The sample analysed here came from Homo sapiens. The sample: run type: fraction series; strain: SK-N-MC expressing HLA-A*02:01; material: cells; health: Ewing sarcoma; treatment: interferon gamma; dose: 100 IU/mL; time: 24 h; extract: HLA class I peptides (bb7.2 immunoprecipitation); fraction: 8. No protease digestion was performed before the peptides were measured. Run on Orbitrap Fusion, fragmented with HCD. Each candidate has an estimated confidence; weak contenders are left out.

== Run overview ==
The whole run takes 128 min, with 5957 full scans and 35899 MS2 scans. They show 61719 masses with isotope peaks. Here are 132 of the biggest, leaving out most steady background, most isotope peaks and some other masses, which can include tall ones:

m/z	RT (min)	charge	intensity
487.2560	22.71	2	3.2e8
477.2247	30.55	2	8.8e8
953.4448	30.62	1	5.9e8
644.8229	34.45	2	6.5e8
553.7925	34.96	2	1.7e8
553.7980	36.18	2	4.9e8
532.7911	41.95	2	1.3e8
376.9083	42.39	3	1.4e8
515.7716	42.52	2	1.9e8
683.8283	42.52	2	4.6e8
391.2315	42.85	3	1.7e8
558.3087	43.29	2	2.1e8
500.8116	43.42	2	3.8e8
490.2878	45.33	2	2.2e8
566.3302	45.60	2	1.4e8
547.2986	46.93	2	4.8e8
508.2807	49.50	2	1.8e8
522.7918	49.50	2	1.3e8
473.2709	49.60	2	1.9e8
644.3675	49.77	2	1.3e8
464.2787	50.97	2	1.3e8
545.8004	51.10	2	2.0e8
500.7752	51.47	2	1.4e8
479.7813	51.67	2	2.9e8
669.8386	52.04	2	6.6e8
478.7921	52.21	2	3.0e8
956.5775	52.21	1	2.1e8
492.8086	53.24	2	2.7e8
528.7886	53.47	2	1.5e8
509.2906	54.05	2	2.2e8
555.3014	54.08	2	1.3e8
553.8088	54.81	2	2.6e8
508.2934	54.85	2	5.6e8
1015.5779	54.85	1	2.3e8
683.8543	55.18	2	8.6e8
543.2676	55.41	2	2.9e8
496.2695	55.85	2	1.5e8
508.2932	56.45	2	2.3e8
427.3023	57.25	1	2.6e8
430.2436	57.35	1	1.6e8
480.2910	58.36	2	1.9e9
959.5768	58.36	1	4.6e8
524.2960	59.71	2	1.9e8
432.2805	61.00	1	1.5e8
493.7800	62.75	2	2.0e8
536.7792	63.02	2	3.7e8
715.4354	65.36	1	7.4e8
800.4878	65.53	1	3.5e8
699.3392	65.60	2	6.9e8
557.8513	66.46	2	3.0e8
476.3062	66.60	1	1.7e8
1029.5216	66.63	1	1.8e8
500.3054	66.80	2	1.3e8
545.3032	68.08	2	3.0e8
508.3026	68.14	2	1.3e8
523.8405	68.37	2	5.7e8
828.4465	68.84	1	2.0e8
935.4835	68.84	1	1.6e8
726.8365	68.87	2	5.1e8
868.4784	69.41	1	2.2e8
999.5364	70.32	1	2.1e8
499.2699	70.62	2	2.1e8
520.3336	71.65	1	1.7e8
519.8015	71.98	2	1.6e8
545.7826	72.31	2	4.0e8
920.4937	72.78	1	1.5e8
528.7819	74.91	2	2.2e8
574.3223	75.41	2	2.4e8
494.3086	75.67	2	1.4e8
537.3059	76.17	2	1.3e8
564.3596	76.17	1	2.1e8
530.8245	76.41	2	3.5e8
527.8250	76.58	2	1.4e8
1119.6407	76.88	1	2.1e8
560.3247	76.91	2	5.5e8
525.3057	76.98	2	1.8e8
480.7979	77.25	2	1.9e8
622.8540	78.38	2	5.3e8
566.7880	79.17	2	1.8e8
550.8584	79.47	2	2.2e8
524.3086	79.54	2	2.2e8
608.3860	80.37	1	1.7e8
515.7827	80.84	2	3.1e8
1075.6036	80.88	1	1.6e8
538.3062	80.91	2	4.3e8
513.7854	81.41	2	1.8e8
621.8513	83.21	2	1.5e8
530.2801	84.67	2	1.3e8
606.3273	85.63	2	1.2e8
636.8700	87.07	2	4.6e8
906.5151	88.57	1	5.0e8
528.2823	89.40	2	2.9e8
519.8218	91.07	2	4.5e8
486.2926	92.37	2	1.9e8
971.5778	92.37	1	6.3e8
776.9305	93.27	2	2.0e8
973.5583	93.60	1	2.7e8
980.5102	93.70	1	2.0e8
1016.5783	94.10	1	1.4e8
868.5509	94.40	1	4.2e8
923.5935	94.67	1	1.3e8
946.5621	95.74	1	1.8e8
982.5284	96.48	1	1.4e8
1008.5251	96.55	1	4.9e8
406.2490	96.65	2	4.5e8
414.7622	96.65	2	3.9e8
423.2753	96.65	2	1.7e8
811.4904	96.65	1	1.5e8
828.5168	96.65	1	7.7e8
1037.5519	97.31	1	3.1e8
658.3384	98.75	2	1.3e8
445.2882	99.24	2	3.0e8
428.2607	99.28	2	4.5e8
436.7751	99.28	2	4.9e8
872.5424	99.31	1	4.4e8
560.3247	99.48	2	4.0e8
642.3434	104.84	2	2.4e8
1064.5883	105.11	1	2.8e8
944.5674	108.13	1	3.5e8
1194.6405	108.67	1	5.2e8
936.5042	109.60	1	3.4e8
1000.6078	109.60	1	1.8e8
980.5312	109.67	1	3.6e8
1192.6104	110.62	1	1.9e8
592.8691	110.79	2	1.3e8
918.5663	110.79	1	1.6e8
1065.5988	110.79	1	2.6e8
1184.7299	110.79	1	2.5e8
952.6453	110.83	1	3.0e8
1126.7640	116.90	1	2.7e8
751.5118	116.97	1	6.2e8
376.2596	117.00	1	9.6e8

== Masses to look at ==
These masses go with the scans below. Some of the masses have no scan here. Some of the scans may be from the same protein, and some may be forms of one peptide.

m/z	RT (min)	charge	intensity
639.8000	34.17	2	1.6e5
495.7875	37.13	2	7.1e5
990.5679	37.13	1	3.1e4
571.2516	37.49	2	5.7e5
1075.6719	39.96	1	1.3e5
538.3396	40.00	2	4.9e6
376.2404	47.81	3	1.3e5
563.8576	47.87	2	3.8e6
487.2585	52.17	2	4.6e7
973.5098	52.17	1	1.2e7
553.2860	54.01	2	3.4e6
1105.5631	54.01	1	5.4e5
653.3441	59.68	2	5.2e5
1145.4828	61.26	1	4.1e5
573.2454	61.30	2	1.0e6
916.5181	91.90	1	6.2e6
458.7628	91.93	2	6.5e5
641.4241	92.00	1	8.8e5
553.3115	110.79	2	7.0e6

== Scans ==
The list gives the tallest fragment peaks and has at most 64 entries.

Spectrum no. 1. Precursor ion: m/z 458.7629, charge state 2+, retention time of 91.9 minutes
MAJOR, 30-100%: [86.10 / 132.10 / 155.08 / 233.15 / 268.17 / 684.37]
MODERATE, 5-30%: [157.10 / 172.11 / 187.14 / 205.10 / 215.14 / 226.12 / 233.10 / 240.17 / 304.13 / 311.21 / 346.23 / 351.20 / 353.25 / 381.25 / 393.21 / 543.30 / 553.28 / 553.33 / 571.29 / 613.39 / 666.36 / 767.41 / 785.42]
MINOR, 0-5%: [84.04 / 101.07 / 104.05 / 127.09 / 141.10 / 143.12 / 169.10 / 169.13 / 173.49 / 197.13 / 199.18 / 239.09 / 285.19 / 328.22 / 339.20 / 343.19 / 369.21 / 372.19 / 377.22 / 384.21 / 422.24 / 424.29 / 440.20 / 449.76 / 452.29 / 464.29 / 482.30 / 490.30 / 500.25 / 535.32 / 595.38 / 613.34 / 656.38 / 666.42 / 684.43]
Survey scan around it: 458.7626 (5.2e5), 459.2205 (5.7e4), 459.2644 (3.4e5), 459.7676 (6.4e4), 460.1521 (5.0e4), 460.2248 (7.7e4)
Best match: TMAPGLITL
Confidence: firm, 99%
Matched peaks: {"imm(L/I)": 86.10, "imm(M)": 104.05, "int PG-CO": 127.09, "y1+": 132.10, "int AP-CO": 141.10, "int PG": 155.08, "int AP": 169.10, "a2+": 205.10, "y2-H2O+": 215.14, "int APG": 226.12, "b2+": 233.10, "y2+": 233.15, "int PGL": 268.17, "b3+": 304.13, "y3-H2O+": 328.22, "int APGL": 339.20, "y3+": 346.23, "int PGLI": 381.25, "b5-H2O+": 440.20, "parent-H2O++": 449.76, "int PGLIT": 482.30, "a6+": 543.30, "b6-H2O+": 553.28, "b6+": 571.29, "y6-H2O+": 595.38, "y6+": 613.39, "a7+": 656.38, "b7-H2O+": 666.36, "y7-H2O+": 666.42, "b7+": 684.37, "y7+": 684.43, "b8-H2O+": 767.41, "b8+": 785.42}

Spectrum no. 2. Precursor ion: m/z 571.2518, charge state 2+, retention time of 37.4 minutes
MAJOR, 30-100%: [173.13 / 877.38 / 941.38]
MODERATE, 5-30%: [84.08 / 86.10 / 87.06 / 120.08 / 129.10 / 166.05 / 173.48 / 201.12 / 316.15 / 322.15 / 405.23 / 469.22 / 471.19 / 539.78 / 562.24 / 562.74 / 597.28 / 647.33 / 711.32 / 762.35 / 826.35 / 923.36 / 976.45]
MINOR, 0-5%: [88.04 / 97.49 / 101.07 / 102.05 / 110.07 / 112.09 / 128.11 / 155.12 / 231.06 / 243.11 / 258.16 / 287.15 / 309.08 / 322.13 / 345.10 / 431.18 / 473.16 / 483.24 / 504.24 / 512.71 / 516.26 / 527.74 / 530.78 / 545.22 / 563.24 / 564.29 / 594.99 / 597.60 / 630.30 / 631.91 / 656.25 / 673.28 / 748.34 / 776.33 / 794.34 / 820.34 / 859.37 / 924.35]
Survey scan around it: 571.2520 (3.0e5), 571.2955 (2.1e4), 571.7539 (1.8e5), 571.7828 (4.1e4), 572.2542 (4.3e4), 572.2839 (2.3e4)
Best match: SLDDNQFRM(+15.99)
Confidence: firm, 99%
Matched peaks: {"imm(L/I)": 86.10, "imm(N)": 87.06, "imm(D)": 88.04, "imm(Q)": 101.07, "y1-CH4SO+": 102.05, "imm(R-NH3)": 112.09, "imm(F)": 120.08, "y1+": 166.05, "a2+": 173.13, "b2+": 201.12, "int DD": 231.06, "int NQ": 243.11, "y2-CH4SO+": 258.16, "b3+": 316.15, "y2+": 322.15, "int DDN": 345.10, "y3-CH4SO+": 405.23, "b4+": 431.18, "y3+": 469.22, "y7++": 471.19, "int DDNQ": 473.16, "y8++": 527.74, "b5+": 545.22, "parent-H2O++": 562.24, "parent-NH3++": 562.74, "y4+": 597.28, "y5-CH4SO+": 647.33, "b6-NH3+": 656.25, "b6+": 673.28, "y5+": 711.32, "y6-CH4SO+": 762.35, "b7+": 820.34, "y6+": 826.35, "y7-CH4SO+": 877.38, "y7-H2O+": 923.36, "y7-NH3+": 924.35, "y7+": 941.38, "b8+": 976.45}

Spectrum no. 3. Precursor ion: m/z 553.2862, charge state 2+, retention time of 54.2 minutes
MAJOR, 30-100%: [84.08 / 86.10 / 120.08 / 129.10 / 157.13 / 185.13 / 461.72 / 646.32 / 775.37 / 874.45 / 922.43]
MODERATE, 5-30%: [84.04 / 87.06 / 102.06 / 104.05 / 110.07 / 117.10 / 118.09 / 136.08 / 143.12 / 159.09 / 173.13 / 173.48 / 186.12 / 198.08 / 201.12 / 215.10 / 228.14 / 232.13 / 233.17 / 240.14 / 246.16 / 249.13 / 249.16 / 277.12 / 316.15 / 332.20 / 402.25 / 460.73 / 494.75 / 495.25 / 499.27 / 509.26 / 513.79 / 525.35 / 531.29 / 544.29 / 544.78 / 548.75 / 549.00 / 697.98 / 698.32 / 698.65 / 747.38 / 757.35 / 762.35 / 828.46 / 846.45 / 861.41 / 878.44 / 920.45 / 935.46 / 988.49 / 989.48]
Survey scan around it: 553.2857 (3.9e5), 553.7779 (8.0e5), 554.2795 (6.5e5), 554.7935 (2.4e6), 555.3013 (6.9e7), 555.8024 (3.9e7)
Best match: VQDRFEVNV
Confidence: firm, 99%
Matched peaks: {"imm(E-H2O)": 84.04, "imm(N)": 87.06, "imm(E)": 102.06, "y1+": 118.09, "imm(F)": 120.08, "y2-NH3+": 215.10, "b2+": 228.14, "y2+": 232.13, "b8++": 494.75, "y8-NH3++": 495.25, "b4+": 499.27, "parent-H2O++": 544.29, "parent-NH3++": 544.78, "a6+": 747.38, "b6+": 775.37, "a7+": 846.45, "y7-NH3+": 861.41, "b7+": 874.45, "y7+": 878.44, "b8+": 988.49, "y8-NH3+": 989.48}

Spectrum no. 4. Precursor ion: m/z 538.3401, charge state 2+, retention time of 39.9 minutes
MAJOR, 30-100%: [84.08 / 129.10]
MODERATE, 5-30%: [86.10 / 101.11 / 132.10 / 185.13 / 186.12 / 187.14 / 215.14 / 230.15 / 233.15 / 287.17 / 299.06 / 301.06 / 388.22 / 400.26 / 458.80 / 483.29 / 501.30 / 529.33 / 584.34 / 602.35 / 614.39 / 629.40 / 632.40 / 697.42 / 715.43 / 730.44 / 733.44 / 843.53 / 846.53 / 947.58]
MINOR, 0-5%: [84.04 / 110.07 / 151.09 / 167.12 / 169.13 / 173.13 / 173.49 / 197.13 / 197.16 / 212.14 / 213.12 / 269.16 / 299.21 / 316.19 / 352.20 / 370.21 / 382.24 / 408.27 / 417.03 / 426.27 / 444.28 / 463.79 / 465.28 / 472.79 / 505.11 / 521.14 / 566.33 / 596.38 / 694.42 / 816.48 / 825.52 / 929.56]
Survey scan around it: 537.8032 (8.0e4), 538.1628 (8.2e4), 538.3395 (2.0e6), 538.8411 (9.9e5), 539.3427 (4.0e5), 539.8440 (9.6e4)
Best match: KTLTGKTITL
Confidence: firm, 99%
Matched peaks: {"imm(K-NH3)": 84.08, "imm(L/I)": 86.10, "a1+": 101.11, "y1+": 132.10, "b2-H2O+": 212.14, "b2-NH3+": 213.12, "y2-H2O+": 215.14, "b2+": 230.15, "y2+": 233.15, "int TGK-H2O": 269.16, "int TGK": 287.17, "int TLT": 316.19, "int TGKT": 388.22, "int LTGK": 400.26, "b4-H2O+": 426.27, "b4+": 444.28, "b9-H2O++": 463.79, "y9-H2O++": 465.28, "b9++": 472.79, "b5-H2O+": 483.29, "b5+": 501.30, "parent-H2O++": 529.33, "y6-H2O+": 614.39, "b6+": 629.40, "y6+": 632.40, "y7-H2O+": 715.43, "b7+": 730.44, "y7+": 733.44, "b8-H2O+": 825.52, "b8+": 843.53, "y8+": 846.53, "y9-H2O+": 929.56, "y9+": 947.58}

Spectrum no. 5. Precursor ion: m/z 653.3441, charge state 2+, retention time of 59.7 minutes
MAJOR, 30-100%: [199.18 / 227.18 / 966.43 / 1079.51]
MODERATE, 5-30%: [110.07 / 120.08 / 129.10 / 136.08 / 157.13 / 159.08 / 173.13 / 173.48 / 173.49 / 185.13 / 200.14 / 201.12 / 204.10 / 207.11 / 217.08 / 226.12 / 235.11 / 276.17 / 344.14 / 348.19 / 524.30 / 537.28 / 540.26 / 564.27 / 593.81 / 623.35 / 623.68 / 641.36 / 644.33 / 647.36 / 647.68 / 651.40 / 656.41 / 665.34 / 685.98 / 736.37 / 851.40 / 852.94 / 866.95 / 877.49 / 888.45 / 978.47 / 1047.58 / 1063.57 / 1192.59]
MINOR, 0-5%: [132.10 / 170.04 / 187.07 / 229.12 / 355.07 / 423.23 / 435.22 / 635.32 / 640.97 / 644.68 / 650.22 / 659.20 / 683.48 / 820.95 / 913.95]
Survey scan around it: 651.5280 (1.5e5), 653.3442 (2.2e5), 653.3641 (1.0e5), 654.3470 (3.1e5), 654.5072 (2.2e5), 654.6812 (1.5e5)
Best match: IIIDDAQNFRT
Confidence: firm, 99%
Matched peaks: {"imm(F)": 120.08, "int DA-CO": 159.08, "int DA": 187.07, "a2+": 199.18, "int ID-CO": 201.12, "b2+": 227.18, "int ID": 229.12, "y2+": 276.17, "int IDD": 344.14, "y3+": 423.23, "y4+": 537.28, "y9++": 540.26, "b10++": 593.81, "b6+": 641.36, "y5+": 665.34, "y6+": 736.37, "y7+": 851.40, "y8+": 966.43, "y9+": 1079.51, "y10+": 1192.59}

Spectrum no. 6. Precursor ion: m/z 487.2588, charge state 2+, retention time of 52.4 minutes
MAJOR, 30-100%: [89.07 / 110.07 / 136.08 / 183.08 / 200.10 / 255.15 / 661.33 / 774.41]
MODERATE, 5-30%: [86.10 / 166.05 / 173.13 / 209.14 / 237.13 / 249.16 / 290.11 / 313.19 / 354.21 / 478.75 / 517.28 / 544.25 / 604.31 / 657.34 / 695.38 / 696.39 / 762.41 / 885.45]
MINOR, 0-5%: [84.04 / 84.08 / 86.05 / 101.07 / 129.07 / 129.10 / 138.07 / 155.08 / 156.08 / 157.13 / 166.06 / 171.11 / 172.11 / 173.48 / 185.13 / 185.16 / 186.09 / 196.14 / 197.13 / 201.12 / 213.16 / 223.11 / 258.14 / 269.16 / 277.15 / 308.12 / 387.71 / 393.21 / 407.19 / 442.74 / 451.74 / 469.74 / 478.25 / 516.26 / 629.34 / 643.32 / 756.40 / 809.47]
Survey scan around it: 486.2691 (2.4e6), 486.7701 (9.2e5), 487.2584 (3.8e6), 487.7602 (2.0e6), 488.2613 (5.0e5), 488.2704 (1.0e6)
Best match: AQIGSYVHV
Confidence: firm, 99%
Matched peaks: {"imm(Q-NH3)": 84.04, "imm(L/I)": 86.10, "imm(Q)": 101.07, "imm(H)": 110.07, "imm(Y)": 136.08, "int IG": 171.11, "a2+": 172.11, "b2-NH3+": 183.08, "b2+": 200.10, "y2-H2O+": 237.13, "y2+": 255.15, "int IGS": 258.14, "int GSY-H2O": 290.11, "int GSY": 308.12, "b3+": 313.19, "y3+": 354.21, "y7++": 387.71, "int GSYV": 407.19, "y8-H2O++": 442.74, "y8++": 451.74, "parent-H2O++": 478.25, "parent-NH3++": 478.75, "y4+": 517.28, "y5+": 604.31, "y6-H2O+": 643.32, "y6+": 661.33, "y7-H2O+": 756.40, "y7+": 774.41, "y8-NH3+": 885.45}

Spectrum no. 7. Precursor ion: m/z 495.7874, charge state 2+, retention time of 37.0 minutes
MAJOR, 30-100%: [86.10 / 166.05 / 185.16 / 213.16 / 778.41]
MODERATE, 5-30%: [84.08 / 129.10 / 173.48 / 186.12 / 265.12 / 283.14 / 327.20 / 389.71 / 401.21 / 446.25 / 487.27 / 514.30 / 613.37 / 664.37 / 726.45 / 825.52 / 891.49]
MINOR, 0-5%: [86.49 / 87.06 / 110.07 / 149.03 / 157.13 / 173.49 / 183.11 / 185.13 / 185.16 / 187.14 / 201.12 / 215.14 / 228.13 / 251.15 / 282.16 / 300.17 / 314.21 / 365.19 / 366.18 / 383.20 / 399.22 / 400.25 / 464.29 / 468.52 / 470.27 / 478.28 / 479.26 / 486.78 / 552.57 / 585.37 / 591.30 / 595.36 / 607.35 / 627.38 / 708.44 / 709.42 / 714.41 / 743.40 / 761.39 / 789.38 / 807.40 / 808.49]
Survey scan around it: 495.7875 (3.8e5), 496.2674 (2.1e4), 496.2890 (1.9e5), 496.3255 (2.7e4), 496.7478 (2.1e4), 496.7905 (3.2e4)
Best match: VLNGKTIVM(+15.99)
Confidence: firm, 99%
Matched peaks: {"imm(K-NH3)": 84.08, "imm(L/I)": 86.10, "imm(N)": 87.06, "y1+": 166.05, "a2+": 185.16, "int GK": 186.12, "int TI-CO": 187.14, "y2-CH4SO+": 201.12, "b2+": 213.16, "int TI": 215.14, "int LN": 228.13, "y2+": 265.12, "int NGK": 300.17, "y3-CH4SO+": 314.21, "b3+": 327.20, "y7++": 389.71, "int GKTI": 400.25, "int NGKT": 401.21, "y8++": 446.25, "y4+": 479.26, "parent-H2O++": 486.78, "parent-NH3++": 487.27, "a6+": 585.37, "b6-H2O+": 595.36, "y5+": 607.35, "b6+": 613.37, "y6+": 664.37, "b7-H2O+": 708.44, "b7-NH3+": 709.42, "y7-CH4SO+": 714.41, "b7+": 726.45, "y7-NH3+": 761.39, "y7+": 778.41, "b8-NH3+": 808.49, "b8+": 825.52, "y8+": 891.49}

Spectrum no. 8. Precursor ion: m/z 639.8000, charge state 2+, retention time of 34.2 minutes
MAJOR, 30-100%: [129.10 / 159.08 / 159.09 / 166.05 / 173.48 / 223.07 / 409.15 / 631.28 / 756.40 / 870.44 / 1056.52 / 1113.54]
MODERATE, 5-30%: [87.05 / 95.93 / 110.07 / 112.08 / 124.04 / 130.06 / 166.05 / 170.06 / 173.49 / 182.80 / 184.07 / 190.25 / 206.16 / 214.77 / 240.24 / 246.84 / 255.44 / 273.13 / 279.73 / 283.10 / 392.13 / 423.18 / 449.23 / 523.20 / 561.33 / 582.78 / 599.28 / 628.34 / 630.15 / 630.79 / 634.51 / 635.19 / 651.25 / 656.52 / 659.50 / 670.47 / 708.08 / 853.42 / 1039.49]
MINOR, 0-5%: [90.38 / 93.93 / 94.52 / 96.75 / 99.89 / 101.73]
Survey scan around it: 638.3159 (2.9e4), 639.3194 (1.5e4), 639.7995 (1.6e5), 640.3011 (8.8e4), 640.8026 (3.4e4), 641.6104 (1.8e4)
Best match: KLSNNAQNWGM(+15.99)
Confidence: firm, 99%
Matched peaks: {"imm(N)": 87.05, "y2-CH4SO+": 159.08, "imm(W)": 159.09, "y1+": 166.05, "y2+": 223.07, "y3+": 409.15, "y4+": 523.20, "b6+": 628.34, "parent-H2O++": 630.79, "parent-NH3++": 631.28, "y5+": 651.25, "b7+": 756.40, "b8-NH3+": 853.42, "b8+": 870.44, "b9-NH3+": 1039.49, "b9+": 1056.52, "b10+": 1113.54}

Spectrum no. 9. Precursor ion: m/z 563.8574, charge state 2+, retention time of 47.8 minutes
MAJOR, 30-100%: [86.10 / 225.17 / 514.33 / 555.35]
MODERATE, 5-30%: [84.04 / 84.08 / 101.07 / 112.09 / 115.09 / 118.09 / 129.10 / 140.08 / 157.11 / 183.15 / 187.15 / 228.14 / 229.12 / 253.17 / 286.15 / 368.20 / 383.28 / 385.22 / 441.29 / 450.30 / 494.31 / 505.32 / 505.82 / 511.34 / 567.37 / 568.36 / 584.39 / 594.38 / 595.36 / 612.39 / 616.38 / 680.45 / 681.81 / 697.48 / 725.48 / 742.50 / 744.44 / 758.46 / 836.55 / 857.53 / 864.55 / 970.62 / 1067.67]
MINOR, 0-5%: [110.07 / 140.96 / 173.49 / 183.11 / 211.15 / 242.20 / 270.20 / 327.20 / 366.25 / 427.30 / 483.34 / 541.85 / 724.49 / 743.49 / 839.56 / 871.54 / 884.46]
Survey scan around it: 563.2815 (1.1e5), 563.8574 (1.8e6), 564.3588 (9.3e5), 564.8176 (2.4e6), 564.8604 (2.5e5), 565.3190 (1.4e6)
Best match: RILQTIRQV
Confidence: firm, 99%
Matched peaks: {"imm(Q-NH3)": 84.04, "imm(L/I)": 86.10, "imm(Q)": 101.07, "imm(R-NH3)": 112.09, "y1+": 118.09, "y2-H2O+": 228.14, "y2-NH3+": 229.12, "a2+": 242.20, "b2-NH3+": 253.17, "b2+": 270.20, "b3-NH3+": 366.25, "b3+": 383.28, "y3-NH3+": 385.22, "b7++": 441.29, "a4+": 483.34, "b4-NH3+": 494.31, "b8++": 505.32, "b4+": 511.34, "parent-NH3++": 555.35, "a5+": 584.39, "b5-H2O+": 594.38, "b5-NH3+": 595.36, "b5+": 612.39, "y5+": 616.38, "a6+": 697.48, "b6+": 725.48, "y6+": 744.44, "y7+": 857.53, "b7-NH3+": 864.55, "y8+": 970.62}

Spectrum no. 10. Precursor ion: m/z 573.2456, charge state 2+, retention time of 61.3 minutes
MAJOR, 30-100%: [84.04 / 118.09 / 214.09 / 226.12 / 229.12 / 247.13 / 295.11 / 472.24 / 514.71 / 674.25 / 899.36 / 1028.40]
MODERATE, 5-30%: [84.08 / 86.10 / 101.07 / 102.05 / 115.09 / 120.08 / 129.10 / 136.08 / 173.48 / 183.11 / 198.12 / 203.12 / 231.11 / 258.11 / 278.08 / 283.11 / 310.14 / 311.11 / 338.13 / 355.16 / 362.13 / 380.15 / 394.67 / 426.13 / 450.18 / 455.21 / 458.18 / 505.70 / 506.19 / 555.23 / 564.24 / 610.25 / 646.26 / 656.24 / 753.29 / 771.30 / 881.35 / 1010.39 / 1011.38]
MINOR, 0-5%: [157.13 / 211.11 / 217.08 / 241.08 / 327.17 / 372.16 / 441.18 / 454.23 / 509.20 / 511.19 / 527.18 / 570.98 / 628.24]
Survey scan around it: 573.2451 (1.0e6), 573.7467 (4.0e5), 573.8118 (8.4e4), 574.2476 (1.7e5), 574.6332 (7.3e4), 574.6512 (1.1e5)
Best match: FM(+15.99)YDTPQEV
Confidence: firm, 99%
Matched peaks: {"imm(E-H2O)": 84.04, "imm(Q)": 101.07, "imm(E)": 102.05, "y1+": 118.09, "imm(F)": 120.08, "imm(Y)": 136.08, "int PQ-CO": 198.12, "int DT": 217.08, "int PQ": 226.12, "y2-H2O+": 229.12, "b2-CH4SO+": 231.11, "y2+": 247.13, "int QE": 258.11, "int M(+15.99)Y-CO": 283.11, "b2+": 295.11, "int M(+15.99)Y": 311.11, "int TPQ": 327.17, "int PQE": 355.16, "int YDT-H2O": 362.13, "int YDT": 380.15, "int M(+15.99)YD": 426.13, "y4-H2O+": 454.23, "y4-NH3+": 455.21, "b3+": 458.18, "y4+": 472.24, "b4-CH4SO+": 509.20, "int M(+15.99)YDT": 527.18, "parent-H2O++": 564.24, "b5-CH4SO+": 610.25, "a5+": 646.26, "b5-H2O+": 656.24, "b5+": 674.25, "b6-H2O+": 753.29, "b6+": 771.30, "b7-H2O+": 881.35, "b7+": 899.36, "b8-H2O+": 1010.39, "b8-NH3+": 1011.38, "b8+": 1028.40}

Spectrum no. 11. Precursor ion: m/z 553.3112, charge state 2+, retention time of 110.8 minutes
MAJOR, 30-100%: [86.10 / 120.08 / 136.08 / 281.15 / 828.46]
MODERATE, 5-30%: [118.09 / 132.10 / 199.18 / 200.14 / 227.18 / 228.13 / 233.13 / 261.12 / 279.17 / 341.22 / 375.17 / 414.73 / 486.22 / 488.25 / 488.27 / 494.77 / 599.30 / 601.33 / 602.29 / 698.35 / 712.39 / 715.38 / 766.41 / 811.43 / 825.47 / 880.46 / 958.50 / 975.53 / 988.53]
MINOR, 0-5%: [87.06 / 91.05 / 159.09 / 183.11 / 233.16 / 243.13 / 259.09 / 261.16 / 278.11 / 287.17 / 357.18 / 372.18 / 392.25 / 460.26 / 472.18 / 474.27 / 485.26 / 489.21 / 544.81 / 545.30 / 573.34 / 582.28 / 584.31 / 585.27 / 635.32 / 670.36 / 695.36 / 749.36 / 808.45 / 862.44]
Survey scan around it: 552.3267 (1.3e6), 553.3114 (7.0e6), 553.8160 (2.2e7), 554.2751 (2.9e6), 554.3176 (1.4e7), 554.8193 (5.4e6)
Best match: NLEEILIYV
Confidence: firm, 99%
Matched peaks: {"imm(L/I)": 86.10, "a1+": 87.06, "y1+": 118.09, "imm(Y)": 136.08, "a2+": 200.14, "b2+": 228.13, "y2+": 281.15, "b3+": 357.18, "int LEE": 372.18, "int LEEI": 485.26, "b4+": 486.22, "b5-NH3+": 582.28, "b5+": 599.30, "b6-NH3+": 695.36, "b6+": 712.39, "b7-NH3+": 808.45, "b7+": 825.47, "b8+": 988.53}

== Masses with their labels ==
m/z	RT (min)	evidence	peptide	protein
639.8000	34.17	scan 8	KLSNNAQNWGM(+15.99)	PAPSS1
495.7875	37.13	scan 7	VLNGKTIVM(+15.99)	DCTN5
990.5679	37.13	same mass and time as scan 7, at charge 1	VLNGKTIVM(+15.99)	DCTN5
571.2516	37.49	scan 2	SLDDNQFRM(+15.99)	CAMTA2 (or a close relative)
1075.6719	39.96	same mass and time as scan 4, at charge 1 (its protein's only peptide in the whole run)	KTLTGKTITL	UBA52 (or a close relative) (rests on one peptide)
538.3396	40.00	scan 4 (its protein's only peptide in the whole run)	KTLTGKTITL	UBA52 (or a close relative) (rests on one peptide)
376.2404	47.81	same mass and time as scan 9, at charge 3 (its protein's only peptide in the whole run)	RILQTIRQV	LYRM2 (rests on one peptide)
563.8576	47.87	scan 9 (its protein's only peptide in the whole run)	RILQTIRQV	LYRM2 (rests on one peptide)
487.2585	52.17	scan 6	AQIGSYVHV	DCTN5
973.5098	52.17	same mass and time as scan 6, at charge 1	AQIGSYVHV	DCTN5
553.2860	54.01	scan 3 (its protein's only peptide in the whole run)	VQDRFEVNV	DDX39A (rests on one peptide)
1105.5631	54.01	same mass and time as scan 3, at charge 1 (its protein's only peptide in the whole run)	VQDRFEVNV	DDX39A (rests on one peptide)
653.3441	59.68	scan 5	IIIDDAQNFRT	SLFN5
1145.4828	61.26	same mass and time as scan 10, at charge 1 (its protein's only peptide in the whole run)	FM(+15.99)YDTPQEV	CFB (rests on one peptide)
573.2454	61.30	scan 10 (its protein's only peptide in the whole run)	FM(+15.99)YDTPQEV	CFB (rests on one peptide)
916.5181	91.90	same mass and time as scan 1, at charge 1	TMAPGLITL	PAPSS1
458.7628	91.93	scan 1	TMAPGLITL	PAPSS1
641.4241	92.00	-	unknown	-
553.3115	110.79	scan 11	NLEEILIYV	SLFN5

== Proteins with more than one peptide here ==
- Scans 1 and 8: 2 peptides of Bifunctional 3'-phosphoadenosine 5'-phosphosulfate synthase 1 (PAPSS1, O43252). These scans cover residues 12-22 and 547-555 of its 624 residues.
- Scans 5 and 11: 2 peptides of Schlafen family member 5 (SLFN5, Q08AF3). These scans cover residues 646-656 and 765-773 of its 891 residues.
- Scans 6 and 7: 2 peptides of Dynactin subunit 5 (DCTN5, Q9BTE1). These scans cover residues 35-43 and 102-110 of its 182 residues.